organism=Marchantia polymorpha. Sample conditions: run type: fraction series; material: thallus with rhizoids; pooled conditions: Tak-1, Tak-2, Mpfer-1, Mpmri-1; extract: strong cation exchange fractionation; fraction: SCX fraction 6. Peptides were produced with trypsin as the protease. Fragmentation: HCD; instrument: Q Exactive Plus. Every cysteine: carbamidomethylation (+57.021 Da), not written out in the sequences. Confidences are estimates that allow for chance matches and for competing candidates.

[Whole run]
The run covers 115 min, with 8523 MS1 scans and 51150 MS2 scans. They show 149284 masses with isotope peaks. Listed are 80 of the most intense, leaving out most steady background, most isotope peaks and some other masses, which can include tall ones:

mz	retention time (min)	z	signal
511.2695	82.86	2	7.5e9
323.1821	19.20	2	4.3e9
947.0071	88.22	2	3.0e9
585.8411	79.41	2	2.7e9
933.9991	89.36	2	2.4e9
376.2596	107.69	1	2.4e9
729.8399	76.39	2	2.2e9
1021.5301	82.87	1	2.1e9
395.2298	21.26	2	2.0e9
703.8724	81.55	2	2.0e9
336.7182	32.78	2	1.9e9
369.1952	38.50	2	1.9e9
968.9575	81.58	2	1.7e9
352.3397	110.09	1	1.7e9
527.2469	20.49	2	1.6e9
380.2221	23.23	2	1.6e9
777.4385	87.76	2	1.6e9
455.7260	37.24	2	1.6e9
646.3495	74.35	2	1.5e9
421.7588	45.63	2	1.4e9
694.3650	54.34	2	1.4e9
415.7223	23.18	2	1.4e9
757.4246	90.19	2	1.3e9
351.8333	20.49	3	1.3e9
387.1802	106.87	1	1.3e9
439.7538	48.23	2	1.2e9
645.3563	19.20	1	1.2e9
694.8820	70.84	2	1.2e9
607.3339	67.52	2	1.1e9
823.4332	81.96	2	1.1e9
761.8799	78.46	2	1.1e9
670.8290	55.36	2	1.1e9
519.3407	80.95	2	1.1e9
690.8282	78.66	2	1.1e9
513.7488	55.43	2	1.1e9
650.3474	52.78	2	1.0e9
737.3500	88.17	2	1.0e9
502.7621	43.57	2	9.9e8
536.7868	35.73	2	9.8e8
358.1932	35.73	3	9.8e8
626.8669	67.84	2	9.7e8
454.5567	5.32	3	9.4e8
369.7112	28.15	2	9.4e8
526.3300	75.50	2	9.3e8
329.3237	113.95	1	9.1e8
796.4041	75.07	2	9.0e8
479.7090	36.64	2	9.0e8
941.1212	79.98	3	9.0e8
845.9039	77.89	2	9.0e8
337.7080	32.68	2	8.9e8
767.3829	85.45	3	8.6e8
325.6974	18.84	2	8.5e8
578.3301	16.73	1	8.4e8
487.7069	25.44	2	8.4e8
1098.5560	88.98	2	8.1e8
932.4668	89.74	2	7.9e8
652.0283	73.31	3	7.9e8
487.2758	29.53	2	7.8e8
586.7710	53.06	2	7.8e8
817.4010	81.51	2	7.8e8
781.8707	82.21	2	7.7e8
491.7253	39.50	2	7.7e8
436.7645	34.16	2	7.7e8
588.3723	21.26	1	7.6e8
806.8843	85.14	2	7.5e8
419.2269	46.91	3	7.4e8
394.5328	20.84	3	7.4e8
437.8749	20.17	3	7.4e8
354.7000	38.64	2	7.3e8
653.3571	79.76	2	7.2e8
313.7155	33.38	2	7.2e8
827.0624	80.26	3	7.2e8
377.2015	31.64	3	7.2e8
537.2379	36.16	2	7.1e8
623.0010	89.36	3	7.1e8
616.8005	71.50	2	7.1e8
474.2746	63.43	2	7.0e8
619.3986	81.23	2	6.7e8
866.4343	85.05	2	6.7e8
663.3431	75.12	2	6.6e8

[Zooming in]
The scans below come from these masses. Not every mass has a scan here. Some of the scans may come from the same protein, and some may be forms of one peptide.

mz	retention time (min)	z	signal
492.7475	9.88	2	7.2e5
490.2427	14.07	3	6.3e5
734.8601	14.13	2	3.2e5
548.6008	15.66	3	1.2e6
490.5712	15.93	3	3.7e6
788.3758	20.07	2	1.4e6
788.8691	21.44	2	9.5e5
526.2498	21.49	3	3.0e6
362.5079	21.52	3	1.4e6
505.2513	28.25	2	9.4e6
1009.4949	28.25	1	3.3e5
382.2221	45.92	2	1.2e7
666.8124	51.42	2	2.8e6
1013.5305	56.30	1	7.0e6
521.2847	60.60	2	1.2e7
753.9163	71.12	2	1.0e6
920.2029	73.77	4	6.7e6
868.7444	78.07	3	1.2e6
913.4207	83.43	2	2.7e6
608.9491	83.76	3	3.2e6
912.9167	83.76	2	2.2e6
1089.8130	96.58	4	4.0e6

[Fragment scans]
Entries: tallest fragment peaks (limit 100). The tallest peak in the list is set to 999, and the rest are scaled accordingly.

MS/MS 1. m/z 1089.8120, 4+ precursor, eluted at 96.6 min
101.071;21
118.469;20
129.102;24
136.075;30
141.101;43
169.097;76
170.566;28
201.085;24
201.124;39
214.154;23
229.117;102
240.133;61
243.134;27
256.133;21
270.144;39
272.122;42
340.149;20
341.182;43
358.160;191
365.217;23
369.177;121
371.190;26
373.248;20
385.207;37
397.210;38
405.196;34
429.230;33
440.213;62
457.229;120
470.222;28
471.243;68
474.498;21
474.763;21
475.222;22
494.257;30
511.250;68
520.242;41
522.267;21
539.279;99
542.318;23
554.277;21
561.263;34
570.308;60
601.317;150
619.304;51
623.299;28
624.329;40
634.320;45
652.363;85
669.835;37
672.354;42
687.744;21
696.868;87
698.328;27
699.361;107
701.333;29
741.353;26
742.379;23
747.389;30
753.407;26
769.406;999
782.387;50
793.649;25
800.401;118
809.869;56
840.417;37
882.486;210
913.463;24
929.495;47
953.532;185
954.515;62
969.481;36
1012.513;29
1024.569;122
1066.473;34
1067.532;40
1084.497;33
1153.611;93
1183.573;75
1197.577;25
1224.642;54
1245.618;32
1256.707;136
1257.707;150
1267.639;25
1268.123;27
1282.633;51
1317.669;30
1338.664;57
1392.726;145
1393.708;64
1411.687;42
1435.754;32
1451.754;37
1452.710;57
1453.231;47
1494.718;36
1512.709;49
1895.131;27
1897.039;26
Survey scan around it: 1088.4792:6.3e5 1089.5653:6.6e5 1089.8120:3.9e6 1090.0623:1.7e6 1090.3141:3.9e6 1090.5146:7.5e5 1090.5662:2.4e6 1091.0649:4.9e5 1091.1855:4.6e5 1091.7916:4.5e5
Matched peaks: no ion series assigned
Best candidate: no confident match

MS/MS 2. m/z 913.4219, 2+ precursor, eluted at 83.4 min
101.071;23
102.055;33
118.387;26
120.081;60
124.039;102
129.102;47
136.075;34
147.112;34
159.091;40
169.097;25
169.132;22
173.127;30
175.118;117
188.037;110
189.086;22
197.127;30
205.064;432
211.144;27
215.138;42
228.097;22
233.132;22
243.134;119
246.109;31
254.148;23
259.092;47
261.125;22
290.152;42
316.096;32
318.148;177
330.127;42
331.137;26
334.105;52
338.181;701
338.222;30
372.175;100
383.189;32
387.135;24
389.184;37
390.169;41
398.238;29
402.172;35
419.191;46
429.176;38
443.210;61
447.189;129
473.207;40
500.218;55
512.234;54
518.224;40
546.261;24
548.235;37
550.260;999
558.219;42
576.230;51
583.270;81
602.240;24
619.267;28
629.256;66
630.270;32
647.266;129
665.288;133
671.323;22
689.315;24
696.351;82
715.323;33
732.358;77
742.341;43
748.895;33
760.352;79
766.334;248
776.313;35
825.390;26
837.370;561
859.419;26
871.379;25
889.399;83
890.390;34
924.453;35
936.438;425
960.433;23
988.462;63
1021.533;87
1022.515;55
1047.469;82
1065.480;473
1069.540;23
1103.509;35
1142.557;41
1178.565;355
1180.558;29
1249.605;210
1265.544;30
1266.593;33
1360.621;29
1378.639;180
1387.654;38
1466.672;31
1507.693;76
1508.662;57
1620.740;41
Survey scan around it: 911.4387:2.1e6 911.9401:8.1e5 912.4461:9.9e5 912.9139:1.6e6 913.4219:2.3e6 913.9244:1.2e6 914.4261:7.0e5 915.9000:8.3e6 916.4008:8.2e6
Matched peaks:
- 175.12: y1
- 338.18: y2
- 550.26: y4
- 665.29: y5
- 766.33: y6
- 837.37: y7
- 936.44: y8
- 1065.48: y9
- 1178.57: y10
- 1249.61: y11
- 1378.64: y12
- 1507.69: y13
- 205.06: b2
- 318.15: b3
- 447.19: b4
- 576.23: b5
- 647.27: b6
- 760.35: b7
- 889.40: b8
- 988.46: b9
- 1047.47: y9-H2O
- 1360.62: y12-H2O
- 254.15: b3-CH4SO
- 383.19: b4-CH4SO
- 429.18: b4-H2O
- 512.23: b5-CH4SO
- 558.22: b5-H2O
- 583.27: b6-CH4SO
- 629.26: b6-H2O
- 696.35: b7-CH4SO
- 742.34: b7-H2O
- 825.39: b8-CH4SO
- 871.38: b8-H2O
- 290.15: a3
- 419.19: a4
- 548.24: a5
- 732.36: a7
- 215.14: int. LE-CO
- 233.13: int. M(+15.99)L-CO
- 243.13: int. LE
- 259.09: int. EE
- 261.13: int. M(+15.99)L
- 330.13: int. EEA
- 372.18: int. LEE
- 390.17: int. M(+15.99)LE
- 443.21: int. LEEA
- 102.06: E immonium
- 136.08: Y immonium
Best candidate: GM(+15.99)LEEALEVATDPDYR as its M+1 isotope [99%]
Protein: Coatomer subunit beta' (Mp_3g04060, A0AAF6AX93)

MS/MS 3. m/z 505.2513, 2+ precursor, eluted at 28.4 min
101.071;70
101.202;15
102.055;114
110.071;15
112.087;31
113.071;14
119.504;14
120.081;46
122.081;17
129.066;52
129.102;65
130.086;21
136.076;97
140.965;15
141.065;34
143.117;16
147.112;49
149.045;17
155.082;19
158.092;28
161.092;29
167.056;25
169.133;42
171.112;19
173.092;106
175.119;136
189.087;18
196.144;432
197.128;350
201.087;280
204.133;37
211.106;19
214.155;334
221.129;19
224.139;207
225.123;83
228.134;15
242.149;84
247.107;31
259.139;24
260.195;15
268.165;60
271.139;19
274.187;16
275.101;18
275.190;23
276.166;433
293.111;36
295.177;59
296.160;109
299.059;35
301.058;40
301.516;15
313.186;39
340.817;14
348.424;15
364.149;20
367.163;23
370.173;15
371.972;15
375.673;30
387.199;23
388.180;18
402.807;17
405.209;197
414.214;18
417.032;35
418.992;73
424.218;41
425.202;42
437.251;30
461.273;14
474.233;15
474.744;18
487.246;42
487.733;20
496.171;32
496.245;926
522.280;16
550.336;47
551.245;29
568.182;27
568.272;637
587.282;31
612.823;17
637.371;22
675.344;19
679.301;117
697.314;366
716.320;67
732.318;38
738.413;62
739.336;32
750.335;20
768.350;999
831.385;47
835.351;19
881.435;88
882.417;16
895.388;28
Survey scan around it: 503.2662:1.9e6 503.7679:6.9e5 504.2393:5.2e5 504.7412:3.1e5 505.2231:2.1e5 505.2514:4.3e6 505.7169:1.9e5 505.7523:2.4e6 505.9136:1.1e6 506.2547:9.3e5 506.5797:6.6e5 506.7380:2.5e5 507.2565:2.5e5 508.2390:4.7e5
Matched peaks:
- 175.12: y1
- 276.17: y2
- 405.21: y3
- 568.27: y4
- 697.31: y5
- 768.35: y6
- 881.44: y7
- 242.15: b2
- 313.19: b3
- 158.09: y1-NH3
- 259.14: y2-NH3
- 387.20: y3-H2O
- 388.18: y3-NH3
- 551.25: y4-NH3
- 679.30: y5-H2O
- 750.34: y6-H2O
- 375.67: y6-H2O^2+
- 224.14: b2-H2O
- 225.12: b2-NH3
- 295.18: b3-H2O
- 296.16: b3-NH3
- 424.22: b4-H2O
- 425.20: b4-NH3
- 587.28: b5-H2O
- 716.32: b6-H2O
- 101.07: a1
- 214.16: a2
- 496.25: prec-H2O^2+
- 173.09: int. AE-CO
- 201.09: int. AE
- 275.10: int. EY-H2O
- 293.11: int. EY
- 364.15: int. AEY
- 102.06: E immonium
- 112.09: R-NH3 immonium
- 136.08: Y immonium
Best candidate: QLAEYETR [99%]
Protein: Inositol-tetrakisphosphate 1-kinase (MARPO_0181s0012, A0A2R6W1Z8)

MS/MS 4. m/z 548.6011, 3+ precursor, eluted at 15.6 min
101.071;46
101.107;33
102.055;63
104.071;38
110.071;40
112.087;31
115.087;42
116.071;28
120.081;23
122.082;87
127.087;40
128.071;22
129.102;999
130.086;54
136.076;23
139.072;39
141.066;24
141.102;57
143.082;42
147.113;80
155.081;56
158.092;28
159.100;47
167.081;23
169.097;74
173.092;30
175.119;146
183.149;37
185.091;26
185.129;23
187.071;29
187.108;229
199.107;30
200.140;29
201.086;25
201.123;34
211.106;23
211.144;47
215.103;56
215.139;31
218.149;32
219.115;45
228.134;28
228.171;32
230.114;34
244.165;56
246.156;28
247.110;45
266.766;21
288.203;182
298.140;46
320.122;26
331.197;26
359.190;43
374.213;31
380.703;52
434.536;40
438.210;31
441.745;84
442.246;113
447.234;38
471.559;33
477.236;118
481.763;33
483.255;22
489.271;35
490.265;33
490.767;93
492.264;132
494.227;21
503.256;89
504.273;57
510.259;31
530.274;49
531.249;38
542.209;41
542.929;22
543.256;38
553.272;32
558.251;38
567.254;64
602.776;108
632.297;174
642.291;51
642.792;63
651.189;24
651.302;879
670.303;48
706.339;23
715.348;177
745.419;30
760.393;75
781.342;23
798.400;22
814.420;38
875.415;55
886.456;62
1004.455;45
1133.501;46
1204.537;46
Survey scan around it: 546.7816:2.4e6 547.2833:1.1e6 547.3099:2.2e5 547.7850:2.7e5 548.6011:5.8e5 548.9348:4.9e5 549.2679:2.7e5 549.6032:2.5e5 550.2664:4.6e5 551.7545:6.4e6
Matched peaks:
- 175.12: y1
- 246.16: y2
- 374.21: y3
- 503.26: y4
- 632.30: y5
- 760.39: y6
- 380.70: y6^2+
- 875.42: y7
- 438.21: y7^2+
- 1004.46: y8
- 1133.50: y9
- 567.25: y9^2+
- 1204.54: y10
- 602.78: y10^2+
- 651.30: y11^2+
- 434.54: y11^3+
- 715.35: y12^2+
- 477.24: y12^3+
- 510.26: y13^3+
- 215.10: b2
- 158.09: y1-NH3
- 494.23: y8-NH3^2+
- 558.25: y9-H2O^2+
- 642.29: y11-H2O^2+
- 642.79: y11-NH3^2+
- 706.34: y12-H2O^2+
- 187.11: a2
- 542.93: prec-NH3^3+
- 298.14: int. PAE
- 542.21: int. PAEED
- 670.30: int. PAEEDK
- 101.07: Q immonium
- 101.11: K immonium
- 102.06: E immonium
- 112.09: R-NH3 immonium
Best candidate: DVKPAEEDKEEQAR [99%]
Protein: HTH TFE/IIEalpha-type domain-containing protein (AXG93_3891s1170, A0A176WMA8)

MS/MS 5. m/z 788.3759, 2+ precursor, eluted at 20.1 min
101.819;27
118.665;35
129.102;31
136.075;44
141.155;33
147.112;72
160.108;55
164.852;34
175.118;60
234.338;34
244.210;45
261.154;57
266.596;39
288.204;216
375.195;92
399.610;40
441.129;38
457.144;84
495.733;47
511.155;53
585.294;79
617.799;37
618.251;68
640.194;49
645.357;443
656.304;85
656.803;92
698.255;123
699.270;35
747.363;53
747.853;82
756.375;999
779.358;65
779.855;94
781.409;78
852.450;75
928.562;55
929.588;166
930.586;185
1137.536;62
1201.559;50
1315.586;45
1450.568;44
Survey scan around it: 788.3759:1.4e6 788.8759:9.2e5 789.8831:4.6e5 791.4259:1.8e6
Matched peaks:
- 147.11: y1
- 261.15: y3
- 375.20: y4
- 585.29: b5
- 781.41: b7
- 852.45: b8
- 1315.59: b12
- 129.10: y1-H2O
- 756.38: prec-CH4SO^2+
- 779.36: prec-H2O^2+
- 779.86: prec-NH3^2+
Best candidate: IGREEPVASM(+15.99)DNGGK [90%]
Protein: Coatomer subunit beta' (Mp_3g04060, A0AAF6AX93)

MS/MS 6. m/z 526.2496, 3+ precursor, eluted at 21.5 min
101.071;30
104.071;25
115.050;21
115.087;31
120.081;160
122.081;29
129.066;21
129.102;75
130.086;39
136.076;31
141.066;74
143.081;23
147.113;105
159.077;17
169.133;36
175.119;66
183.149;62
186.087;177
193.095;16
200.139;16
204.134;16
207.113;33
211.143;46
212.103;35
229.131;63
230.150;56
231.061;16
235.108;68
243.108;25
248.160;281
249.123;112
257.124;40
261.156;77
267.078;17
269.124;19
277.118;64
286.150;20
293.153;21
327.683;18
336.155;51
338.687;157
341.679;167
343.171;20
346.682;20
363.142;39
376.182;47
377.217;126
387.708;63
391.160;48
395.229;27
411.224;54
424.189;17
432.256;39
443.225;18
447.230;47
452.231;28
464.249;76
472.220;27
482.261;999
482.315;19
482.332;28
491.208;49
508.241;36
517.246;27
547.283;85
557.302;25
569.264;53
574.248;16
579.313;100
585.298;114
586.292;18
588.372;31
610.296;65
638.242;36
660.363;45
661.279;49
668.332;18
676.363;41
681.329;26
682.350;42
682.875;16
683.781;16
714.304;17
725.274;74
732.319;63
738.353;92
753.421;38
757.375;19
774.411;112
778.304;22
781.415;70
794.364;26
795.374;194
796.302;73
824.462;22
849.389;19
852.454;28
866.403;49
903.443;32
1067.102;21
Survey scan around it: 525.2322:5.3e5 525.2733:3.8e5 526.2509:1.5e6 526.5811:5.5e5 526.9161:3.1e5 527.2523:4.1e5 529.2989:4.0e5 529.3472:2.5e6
Relative to scan 5, the neutral mass is about 0.99 Da heavier. Recurring here: scan 5's b5, b7, b8, y1 and y3. Moved by the same mass: that scan's y4 to 376.18.
Matched peaks:
- 147.11: y1
- 204.13: y2
- 261.16: y3
- 376.18: y4
- 491.21: y5
- 638.24: y6
- 725.27: y7
- 363.14: y7^2+
- 796.30: y8
- 732.32: y14^2+
- 585.30: b5
- 293.15: b5^2+
- 682.35: b6
- 341.68: b6^2+
- 781.42: b7
- 852.45: b8
- 129.10: y1-H2O
- 130.09: y1-NH3
- 574.25: y6-CH4SO
- 661.28: y7-CH4SO
- 778.30: y8-H2O
- 557.30: a5
- 753.42: a7
- 824.46: a8
Best candidate: IGREEPVASM(+15.99)DN(+0.98)GGK [99%]
Protein: Coatomer subunit beta' (Mp_3g04060, A0AAF6AX93)

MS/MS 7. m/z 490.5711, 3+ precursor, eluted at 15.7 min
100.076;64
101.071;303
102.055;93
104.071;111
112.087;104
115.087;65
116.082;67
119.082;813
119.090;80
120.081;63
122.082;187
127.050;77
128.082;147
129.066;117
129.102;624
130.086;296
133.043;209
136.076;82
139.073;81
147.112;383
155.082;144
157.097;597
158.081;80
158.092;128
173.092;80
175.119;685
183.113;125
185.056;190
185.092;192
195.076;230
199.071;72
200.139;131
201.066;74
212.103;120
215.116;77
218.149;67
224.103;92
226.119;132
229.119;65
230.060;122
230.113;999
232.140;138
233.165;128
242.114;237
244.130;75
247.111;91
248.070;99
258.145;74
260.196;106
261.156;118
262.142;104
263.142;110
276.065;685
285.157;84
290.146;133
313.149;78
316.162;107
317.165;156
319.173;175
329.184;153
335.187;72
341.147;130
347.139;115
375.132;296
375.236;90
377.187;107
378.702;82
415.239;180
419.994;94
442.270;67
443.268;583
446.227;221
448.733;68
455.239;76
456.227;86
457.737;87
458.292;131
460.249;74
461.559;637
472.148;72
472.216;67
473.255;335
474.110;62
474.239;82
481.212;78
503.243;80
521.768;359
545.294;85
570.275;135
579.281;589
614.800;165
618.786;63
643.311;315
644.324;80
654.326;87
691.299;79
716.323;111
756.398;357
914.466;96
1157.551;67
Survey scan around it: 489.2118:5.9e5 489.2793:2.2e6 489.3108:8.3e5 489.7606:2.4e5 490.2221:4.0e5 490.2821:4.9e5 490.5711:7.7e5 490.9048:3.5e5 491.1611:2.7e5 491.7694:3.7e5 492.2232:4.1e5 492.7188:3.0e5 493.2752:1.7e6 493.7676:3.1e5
Matched peaks:
- 147.11: y1
- 262.14: y2
- 503.24: y5
- 756.40: y7
- 378.70: y7^2+
- 914.47: y9
- 457.74: y9^2+
- 521.77: y11^2+
- 1157.55: y12
- 579.28: y12^2+
- 614.80: y13^2+
- 643.31: y14^2+
- 461.56: y15^3+
- 185.09: b2
- 242.11: b3
- 313.15: b4
- 129.10: y1-H2O
- 130.09: y1-NH3
- 244.13: y2-H2O
- 448.73: y9-H2O^2+
- 570.28: y12-H2O^2+
- 224.10: b3-H2O
- 157.10: a2
- 285.16: a4
- 212.10: int. AGT-H2O
- 226.12: int. PGA
- 230.11: int. AGT
- 341.15: int. PGAN(+0.98)
- 112.09: R-NH3 immonium
Best candidate: SPGAN(+0.98)GAGTPRPGSDK [99%]
Protein: RRM domain-containing protein (AXG93_3040s1150, A0A176VZS7)

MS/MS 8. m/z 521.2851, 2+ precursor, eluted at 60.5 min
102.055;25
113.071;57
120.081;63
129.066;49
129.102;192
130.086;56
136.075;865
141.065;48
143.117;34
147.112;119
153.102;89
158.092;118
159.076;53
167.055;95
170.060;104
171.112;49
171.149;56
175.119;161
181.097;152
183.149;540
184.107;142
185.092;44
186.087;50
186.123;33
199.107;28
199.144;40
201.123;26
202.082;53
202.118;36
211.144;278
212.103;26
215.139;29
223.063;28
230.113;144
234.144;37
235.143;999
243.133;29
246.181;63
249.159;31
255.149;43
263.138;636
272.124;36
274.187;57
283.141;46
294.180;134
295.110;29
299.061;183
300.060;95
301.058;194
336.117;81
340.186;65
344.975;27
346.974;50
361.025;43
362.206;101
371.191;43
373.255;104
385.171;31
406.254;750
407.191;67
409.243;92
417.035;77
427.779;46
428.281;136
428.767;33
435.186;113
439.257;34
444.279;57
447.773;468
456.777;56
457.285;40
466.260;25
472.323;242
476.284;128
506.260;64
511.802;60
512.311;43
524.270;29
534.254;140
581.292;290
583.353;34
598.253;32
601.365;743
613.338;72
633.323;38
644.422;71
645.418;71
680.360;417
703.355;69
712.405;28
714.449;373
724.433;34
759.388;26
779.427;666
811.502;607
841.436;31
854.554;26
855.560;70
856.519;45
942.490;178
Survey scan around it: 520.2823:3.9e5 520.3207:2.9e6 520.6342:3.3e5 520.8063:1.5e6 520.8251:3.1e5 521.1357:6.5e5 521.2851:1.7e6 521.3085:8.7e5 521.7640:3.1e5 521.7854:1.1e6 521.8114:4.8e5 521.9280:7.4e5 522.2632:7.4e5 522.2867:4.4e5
Matched peaks:
- 147.11: y1
- 246.18: y2
- 409.24: y3
- 524.27: y4
- 581.29: y5
- 680.36: y6
- 779.43: y7
- 942.49: y8
- 263.14: b2
- 362.21: b3
- 633.32: b6
- 129.10: y1-H2O
- 130.09: y1-NH3
- 506.26: y4-H2O
- 235.14: a2
- 272.12: int. VGD
- 336.12: int. GDY
- 371.19: int. VVGD
- 435.19: int. VGDY
- 136.08: Y immonium
Best candidate: VYVVGDYVK [99%]
Protein: Inositol-tetrakisphosphate 1-kinase (MARPO_0181s0012, A0A2R6W1Z8)

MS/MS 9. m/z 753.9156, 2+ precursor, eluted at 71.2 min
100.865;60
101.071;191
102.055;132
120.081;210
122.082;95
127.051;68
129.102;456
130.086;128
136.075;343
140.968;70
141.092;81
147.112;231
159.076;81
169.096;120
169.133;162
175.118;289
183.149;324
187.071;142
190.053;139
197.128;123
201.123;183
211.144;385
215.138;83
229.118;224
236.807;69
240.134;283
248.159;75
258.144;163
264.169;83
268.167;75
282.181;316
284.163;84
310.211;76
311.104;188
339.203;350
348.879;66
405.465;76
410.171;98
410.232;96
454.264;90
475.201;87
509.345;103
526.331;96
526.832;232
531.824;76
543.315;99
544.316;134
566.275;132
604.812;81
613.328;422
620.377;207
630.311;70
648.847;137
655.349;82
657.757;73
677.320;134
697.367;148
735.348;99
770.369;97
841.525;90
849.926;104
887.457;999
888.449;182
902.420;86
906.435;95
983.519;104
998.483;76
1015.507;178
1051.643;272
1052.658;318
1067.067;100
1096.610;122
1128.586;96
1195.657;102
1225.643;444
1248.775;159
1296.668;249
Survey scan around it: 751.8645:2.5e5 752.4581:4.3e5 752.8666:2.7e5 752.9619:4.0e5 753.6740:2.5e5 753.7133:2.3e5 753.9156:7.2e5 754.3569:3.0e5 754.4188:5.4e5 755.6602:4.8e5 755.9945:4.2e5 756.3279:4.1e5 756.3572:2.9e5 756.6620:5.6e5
Matched peaks:
- 175.12: y1
- 677.32: y6
- 887.46: y8
- 1015.51: y9
- 1128.59: y10
- 1225.64: y11
- 613.33: y11^2+
- 648.85: y12^2+
- 697.37: y13^2+
- 211.14: b2
- 282.18: b3
- 620.38: b6
- 998.48: y9-NH3
- 604.81: y11-NH3^2+
- 264.17: b3-H2O
- 183.15: a2
- 339.20: int. PLQ
- 101.07: Q immonium
- 102.06: E immonium
Best candidate: LPAPLQPIAQSSER [99%]
Protein: Uncharacterized protein (Mp_1g08660, A0AAF6AN07)

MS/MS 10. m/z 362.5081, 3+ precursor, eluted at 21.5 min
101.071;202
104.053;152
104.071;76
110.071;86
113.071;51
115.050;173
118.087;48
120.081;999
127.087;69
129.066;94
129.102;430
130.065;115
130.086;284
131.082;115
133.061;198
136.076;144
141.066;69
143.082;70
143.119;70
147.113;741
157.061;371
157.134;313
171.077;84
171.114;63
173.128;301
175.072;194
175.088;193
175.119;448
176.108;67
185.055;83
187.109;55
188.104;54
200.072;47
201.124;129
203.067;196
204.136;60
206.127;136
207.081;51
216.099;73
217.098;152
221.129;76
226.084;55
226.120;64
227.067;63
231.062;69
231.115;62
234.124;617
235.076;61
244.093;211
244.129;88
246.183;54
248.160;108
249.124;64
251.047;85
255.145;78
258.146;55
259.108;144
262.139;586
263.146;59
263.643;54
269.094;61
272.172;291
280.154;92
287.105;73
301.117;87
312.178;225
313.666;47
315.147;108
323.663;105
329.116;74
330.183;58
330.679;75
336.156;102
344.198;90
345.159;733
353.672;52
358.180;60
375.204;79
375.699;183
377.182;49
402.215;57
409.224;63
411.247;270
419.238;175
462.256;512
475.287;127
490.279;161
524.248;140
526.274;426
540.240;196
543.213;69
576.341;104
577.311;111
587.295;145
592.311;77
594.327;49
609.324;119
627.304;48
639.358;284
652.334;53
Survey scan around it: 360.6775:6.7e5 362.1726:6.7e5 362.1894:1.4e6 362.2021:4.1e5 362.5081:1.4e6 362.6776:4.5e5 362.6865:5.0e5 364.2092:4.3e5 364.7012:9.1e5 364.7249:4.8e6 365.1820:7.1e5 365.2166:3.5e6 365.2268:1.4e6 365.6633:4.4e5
Matched peaks:
- 175.12: y1
- 312.18: y2
- 411.25: y3
- 206.13: y3^2+
- 526.27: y4
- 263.64: y4^2+
- 639.36: y5
- 203.07: b2
- 375.20: y6-H2O^2+
- 375.70: y6-NH3^2+
- 185.06: b2-H2O
- 175.07: a2
- 101.07: Q immonium
- 110.07: H immonium
Best candidate: SDDQLDVHR as its M+1 isotope [99%]
Protein: Uncharacterized protein (Mp_1g08660, A0AAF6AN07)

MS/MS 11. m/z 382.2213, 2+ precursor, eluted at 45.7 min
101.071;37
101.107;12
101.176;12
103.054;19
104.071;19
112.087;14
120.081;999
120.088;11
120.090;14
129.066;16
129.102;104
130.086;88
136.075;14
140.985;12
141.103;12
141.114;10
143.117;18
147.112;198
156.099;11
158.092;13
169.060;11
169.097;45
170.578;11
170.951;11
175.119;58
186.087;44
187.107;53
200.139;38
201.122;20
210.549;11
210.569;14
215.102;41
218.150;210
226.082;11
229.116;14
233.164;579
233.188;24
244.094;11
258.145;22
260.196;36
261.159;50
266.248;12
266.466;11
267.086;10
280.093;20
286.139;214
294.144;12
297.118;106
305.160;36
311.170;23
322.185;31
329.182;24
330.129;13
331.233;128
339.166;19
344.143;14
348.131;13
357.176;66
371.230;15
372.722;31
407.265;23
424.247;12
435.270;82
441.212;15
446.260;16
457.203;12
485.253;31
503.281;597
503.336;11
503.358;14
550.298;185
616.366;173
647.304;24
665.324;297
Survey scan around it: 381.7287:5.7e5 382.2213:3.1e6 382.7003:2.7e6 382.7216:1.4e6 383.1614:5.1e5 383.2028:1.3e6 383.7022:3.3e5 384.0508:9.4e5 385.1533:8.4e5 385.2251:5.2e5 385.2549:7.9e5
Matched peaks:
- 147.11: y1
- 218.15: y2
- 331.23: y3
- 446.26: y4
- 503.28: y5
- 616.37: y6
- 261.16: b2
- 129.10: y1-H2O
- 130.09: y1-NH3
- 200.14: y2-H2O
- 201.12: y2-NH3
- 233.16: a2
- 229.12: int. DI
- 286.14: int. IGD
- 357.18: int. GDIA
- 101.11: K immonium
- 120.08: F immonium
Best candidate: FIGDIAK [95%]
Protein: Inositol-tetrakisphosphate 1-kinase (MARPO_0181s0012, A0A2R6W1Z8)

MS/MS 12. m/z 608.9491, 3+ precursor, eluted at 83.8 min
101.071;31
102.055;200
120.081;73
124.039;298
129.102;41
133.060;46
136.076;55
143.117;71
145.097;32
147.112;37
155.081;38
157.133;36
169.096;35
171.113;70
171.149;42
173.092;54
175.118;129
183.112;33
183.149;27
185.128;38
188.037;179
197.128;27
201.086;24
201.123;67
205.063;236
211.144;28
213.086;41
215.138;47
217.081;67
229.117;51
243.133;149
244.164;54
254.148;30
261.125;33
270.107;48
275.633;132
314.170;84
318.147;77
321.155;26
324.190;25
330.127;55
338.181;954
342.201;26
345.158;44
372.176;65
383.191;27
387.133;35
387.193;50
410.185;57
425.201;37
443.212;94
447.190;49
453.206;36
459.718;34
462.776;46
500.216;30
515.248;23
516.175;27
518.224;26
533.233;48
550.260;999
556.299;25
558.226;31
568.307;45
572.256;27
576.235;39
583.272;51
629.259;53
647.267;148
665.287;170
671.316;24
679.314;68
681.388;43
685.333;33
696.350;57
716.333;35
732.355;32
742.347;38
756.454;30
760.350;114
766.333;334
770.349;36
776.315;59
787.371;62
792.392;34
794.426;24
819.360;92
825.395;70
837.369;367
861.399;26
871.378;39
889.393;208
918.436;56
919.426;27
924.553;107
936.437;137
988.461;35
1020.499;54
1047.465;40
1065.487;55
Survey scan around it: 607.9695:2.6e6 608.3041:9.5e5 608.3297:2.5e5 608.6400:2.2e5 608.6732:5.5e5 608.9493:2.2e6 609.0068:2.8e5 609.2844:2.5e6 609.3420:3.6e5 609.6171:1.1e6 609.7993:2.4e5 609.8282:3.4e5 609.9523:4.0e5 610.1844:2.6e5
Matched peaks:
- 175.12: y1
- 338.18: y2
- 453.21: y3
- 550.26: y4
- 275.63: y4^2+
- 665.29: y5
- 766.33: y6
- 837.37: y7
- 936.44: y8
- 1065.49: y9
- 205.06: b2
- 318.15: b3
- 447.19: b4
- 576.24: b5
- 647.27: b6
- 760.35: b7
- 889.39: b8
- 988.46: b9
- 321.16: y2-NH3
- 533.23: y4-NH3
- 819.36: y7-H2O
- 410.19: y7-H2O^2+
- 918.44: y8-H2O
- 459.72: y8-H2O^2+
- 1047.47: y9-H2O
- 254.15: b3-CH4SO
- 383.19: b4-CH4SO
- 558.23: b5-H2O
- 583.27: b6-CH4SO
- 629.26: b6-H2O
- 696.35: b7-CH4SO
- 742.35: b7-H2O
- 825.40: b8-CH4SO
- 871.38: b8-H2O
- 732.36: a7
- 861.40: a8
- 143.12: int. VA-CO
- 145.10: int. AT-CO
- 155.08: int. AT-H2O
- 157.13: int. AL-CO
- 171.11: int. VA
- 173.09: int. AT
- 185.13: int. AL
- 201.09: int. EA
- 201.12: int. EV-CO
- 213.09: int. DP
- 215.14: int. LE-CO
- 217.08: int. TD
- 229.12: int. EV
- 243.13: int. LE
- 261.13: int. M(+15.99)L
- 314.17: int. EAL
- 324.19: int. LEV-H2O
- 330.13: int. EEA
- 342.20: int. LEV
- 372.18: int. LEE
- 443.21: int. LEEA
- 102.06: E immonium
- 136.08: Y immonium
Best candidate: GM(+15.99)LEEALEVATDPDYR [99%]
Protein: Coatomer subunit beta' (Mp_3g04060, A0AAF6AX93)

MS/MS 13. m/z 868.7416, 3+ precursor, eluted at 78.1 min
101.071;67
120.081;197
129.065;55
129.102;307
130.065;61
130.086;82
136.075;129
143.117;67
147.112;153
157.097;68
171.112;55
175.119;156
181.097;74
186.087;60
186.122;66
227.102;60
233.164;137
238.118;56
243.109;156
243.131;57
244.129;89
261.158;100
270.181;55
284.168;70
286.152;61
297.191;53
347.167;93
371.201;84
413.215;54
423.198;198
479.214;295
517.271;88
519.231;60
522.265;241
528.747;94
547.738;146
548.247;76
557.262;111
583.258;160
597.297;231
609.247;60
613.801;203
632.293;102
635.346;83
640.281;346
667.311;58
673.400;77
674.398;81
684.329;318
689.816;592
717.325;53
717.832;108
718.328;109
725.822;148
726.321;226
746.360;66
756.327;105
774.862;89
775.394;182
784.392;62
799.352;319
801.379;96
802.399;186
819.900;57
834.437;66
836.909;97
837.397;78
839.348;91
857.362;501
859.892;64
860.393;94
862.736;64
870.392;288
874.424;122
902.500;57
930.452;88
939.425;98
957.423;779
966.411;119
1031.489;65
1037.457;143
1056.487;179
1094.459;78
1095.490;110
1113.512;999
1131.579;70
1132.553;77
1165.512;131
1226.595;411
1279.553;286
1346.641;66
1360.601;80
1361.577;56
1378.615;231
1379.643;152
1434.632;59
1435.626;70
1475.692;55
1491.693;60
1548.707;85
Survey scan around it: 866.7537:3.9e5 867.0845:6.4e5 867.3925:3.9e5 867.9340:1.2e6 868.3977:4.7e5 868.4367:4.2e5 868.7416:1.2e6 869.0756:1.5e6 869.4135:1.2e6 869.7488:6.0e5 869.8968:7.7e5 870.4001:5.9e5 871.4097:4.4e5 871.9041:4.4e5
Matched peaks: no ion series assigned
Best candidate: no confident match

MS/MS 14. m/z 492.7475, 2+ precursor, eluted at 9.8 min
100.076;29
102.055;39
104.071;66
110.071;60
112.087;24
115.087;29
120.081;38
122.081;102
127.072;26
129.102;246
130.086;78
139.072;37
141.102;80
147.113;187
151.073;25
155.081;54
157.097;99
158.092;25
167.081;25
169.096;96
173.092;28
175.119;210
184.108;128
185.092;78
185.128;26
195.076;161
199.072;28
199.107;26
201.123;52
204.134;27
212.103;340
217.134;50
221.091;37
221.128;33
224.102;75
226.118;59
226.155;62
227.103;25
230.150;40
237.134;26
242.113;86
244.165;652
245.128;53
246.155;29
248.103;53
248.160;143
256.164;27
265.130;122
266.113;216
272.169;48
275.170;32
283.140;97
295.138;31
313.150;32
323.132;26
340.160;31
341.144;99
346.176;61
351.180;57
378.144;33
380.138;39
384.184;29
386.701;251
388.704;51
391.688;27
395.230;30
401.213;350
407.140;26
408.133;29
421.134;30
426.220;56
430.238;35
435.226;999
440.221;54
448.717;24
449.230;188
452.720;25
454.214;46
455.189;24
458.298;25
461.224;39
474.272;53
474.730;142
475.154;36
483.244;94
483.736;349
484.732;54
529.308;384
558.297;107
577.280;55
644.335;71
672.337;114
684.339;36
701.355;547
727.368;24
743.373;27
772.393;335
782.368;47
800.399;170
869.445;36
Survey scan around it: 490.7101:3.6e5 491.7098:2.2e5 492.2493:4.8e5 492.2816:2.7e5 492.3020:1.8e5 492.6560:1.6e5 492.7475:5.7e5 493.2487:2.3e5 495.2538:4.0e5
Against scan 7, the neutral mass is about 485.21 Da lighter. Recurring here: that scan's b2, b3 and b4. Moved by the same mass: scan 7's y12 to 672.34 (y7 here).
Matched peaks:
- 175.12: y1
- 272.17: y2
- 430.24: y4
- 558.30: y6
- 672.34: y7
- 743.37: y8
- 800.40: y9
- 449.23: y10^2+
- 185.09: b2
- 242.11: b3
- 313.15: b4
- 158.09: y1-NH3
- 440.22: y10-H2O^2+
- 167.08: b2-H2O
- 224.10: b3-H2O
- 295.14: b4-H2O
- 157.10: a2
- 483.74: prec-H2O^2+
- 112.09: R-NH3 immonium
Best candidate: SPGANGAGTPR [99%]
Protein: RRM domain-containing protein (AXG93_3040s1150, A0A176VZS7)

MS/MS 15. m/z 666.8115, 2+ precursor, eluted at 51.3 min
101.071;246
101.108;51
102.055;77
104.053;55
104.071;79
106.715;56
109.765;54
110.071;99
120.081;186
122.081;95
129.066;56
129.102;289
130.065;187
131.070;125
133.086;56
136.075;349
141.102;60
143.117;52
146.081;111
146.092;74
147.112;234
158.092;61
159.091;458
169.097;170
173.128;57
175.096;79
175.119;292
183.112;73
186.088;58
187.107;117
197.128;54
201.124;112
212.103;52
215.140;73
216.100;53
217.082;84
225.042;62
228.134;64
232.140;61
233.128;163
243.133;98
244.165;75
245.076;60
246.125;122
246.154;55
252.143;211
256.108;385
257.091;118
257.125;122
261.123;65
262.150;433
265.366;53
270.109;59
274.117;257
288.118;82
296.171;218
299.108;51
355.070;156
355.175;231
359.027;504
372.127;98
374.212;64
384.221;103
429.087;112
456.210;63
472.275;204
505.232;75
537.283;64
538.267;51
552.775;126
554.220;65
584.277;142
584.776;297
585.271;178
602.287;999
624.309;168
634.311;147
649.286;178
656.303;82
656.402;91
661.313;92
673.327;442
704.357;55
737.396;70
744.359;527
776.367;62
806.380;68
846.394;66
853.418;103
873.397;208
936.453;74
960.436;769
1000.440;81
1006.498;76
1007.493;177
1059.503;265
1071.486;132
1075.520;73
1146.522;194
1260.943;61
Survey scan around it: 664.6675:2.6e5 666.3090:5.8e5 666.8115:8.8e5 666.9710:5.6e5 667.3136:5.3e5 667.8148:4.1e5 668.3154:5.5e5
Matched peaks:
- 175.12: y1
- 262.15: y2
- 505.23: y5
- 602.29: y6
- 673.33: y7
- 744.36: y8
- 873.40: y9
- 960.44: y10
- 1059.50: y11
- 1146.52: y12
- 274.12: b2
- 1071.49: b11
- 158.09: y1-NH3
- 584.28: y6-H2O
- 585.27: y6-NH3
- 656.30: y7-NH3
- 256.11: b2-H2O
- 355.18: b3-H2O
- 246.13: a2
- 101.07: int. AG-CO
- 129.07: int. AG
- 141.10: int. AP-CO
- 169.10: int. AP
- 187.11: int. SV
- 217.08: int. SE
- 270.11: int. SEA-H2O
- 288.12: int. SEA
- 102.06: E immonium
- 159.09: W immonium
Best candidate: WSVSEAAPAGDSR [99%]
Protein: Uncharacterized protein (Mp_1g08660, A0AAF6AN07)

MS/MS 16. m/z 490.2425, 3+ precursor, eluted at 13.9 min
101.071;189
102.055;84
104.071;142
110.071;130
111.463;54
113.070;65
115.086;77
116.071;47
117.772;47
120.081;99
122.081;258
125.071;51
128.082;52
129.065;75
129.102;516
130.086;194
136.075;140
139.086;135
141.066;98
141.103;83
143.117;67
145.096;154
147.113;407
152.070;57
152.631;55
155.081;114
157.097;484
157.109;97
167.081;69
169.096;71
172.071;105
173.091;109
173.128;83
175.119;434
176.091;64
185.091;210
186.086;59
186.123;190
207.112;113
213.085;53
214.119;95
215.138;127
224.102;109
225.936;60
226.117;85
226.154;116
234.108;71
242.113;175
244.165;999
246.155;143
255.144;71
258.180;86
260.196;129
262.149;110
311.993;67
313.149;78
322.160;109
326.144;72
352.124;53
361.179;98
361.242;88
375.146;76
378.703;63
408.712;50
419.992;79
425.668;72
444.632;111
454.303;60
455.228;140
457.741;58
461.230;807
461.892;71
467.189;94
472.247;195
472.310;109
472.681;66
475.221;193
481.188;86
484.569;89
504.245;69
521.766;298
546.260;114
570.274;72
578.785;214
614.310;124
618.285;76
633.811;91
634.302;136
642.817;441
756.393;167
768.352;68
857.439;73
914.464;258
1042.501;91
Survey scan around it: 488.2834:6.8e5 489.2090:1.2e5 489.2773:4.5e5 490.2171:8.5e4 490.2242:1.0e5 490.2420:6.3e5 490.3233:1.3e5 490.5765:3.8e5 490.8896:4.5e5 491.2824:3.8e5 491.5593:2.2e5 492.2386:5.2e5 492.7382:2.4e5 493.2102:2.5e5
Relative to scan 7, this peptide measures about 0.99 Da lighter. Shared peaks include scan 7's b3, b4, y1, y7, y7^2+, y9, y9^2+ and y11^2+. Shifted by that mass, divided by the ion's charge: that scan's y12^2+ to 578.79, y13^2+ to 614.31, y14^2+ to 642.82, y15^3+ to 461.23.
Matched peaks:
- 147.11: y1
- 756.39: y7
- 378.70: y7^2+
- 857.44: y8
- 914.46: y9
- 457.74: y9^2+
- 521.77: y11^2+
- 578.79: y12^2+
- 614.31: y13^2+
- 642.82: y14^2+
- 461.23: y15^3+
- 185.09: b2
- 242.11: b3
- 313.15: b4
- 129.10: y1-H2O
- 130.09: y1-NH3
- 570.27: y12-NH3^2+
- 633.81: y14-H2O^2+
- 634.30: y14-NH3^2+
- 167.08: b2-H2O
- 224.10: b3-H2O
- 467.19: b6-NH3
- 475.22: b11-NH3^2+
- 157.10: a2
- 214.12: a3
- 484.57: prec-NH3^3+
- 186.09: int. GAG
- 226.12: int. PGA
Best candidate: SPGANGAGTPRPGSDK [99%]
Protein: RRM domain-containing protein (AXG93_3040s1150, A0A176VZS7)

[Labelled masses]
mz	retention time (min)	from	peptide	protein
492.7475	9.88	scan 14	SPGANGAGTPR	RRM domain-containing protein (A0A176VZS7)
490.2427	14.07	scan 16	SPGANGAGTPRPGSDK	RRM domain-containing protein (A0A176VZS7)
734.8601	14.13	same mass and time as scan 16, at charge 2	SPGANGAGTPRPGSDK	RRM domain-containing protein (A0A176VZS7)
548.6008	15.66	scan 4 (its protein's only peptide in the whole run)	DVKPAEEDKEEQAR	HTH TFE/IIEalpha-type domain-containing protein (A0A176WMA8) (rests on one peptide)
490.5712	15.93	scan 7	SPGAN(+0.98)GAGTPRPGSDK	RRM domain-containing protein (A0A176VZS7)
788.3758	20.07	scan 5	IGREEPVASM(+15.99)DNGGK	Coatomer subunit beta' (A0AAF6AX93)
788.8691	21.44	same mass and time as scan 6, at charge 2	IGREEPVASM(+15.99)DN(+0.98)GGK	Coatomer subunit beta' (A0AAF6AX93)
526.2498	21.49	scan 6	IGREEPVASM(+15.99)DN(+0.98)GGK	Coatomer subunit beta' (A0AAF6AX93)
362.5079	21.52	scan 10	SDDQLDVHR as its M+1 isotope	Uncharacterized protein (A0AAF6AN07)
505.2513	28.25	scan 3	QLAEYETR	Inositol-tetrakisphosphate 1-kinase (A0A2R6W1Z8)
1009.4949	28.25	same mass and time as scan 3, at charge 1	QLAEYETR	Inositol-tetrakisphosphate 1-kinase (A0A2R6W1Z8)
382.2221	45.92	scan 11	FIGDIAK	Inositol-tetrakisphosphate 1-kinase (A0A2R6W1Z8)
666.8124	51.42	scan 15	WSVSEAAPAGDSR	Uncharacterized protein (A0AAF6AN07)
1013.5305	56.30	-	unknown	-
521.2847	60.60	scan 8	VYVVGDYVK	Inositol-tetrakisphosphate 1-kinase (A0A2R6W1Z8)
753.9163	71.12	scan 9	LPAPLQPIAQSSER	Uncharacterized protein (A0AAF6AN07)
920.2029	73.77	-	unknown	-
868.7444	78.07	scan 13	unknown	-
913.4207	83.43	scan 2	GM(+15.99)LEEALEVATDPDYR as its M+1 isotope	Coatomer subunit beta' (A0AAF6AX93)
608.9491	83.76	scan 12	GM(+15.99)LEEALEVATDPDYR	Coatomer subunit beta' (A0AAF6AX93)
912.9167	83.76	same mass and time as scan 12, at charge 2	GM(+15.99)LEEALEVATDPDYR	Coatomer subunit beta' (A0AAF6AX93)
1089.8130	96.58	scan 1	unknown	-

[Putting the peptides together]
- Scans 2, 5, 6 and 12: 2 peptides of Coatomer subunit beta' (Mp_3g04060, A0AAF6AX93). These scans cover residues 299-313 and 630-645 of its 916 residues.
- Scans 3, 8 and 11: 3 peptides of Inositol-tetrakisphosphate 1-kinase (MARPO_0181s0012, A0A2R6W1Z8). These scans cover residues 67-74, 186-194 and 249-255 of its 326 residues.
- Scans 7, 14 and 16: 2 peptides of RRM domain-containing protein (AXG93_3040s1150, A0A176VZS7). These scans cover residues 392-407 of its 570 residues.
- Scans 9, 10 and 15: 3 peptides of Uncharacterized protein (Mp_1g08660, A0AAF6AN07). These scans cover residues 153-174 and 1014-1027 of its 1417 residues.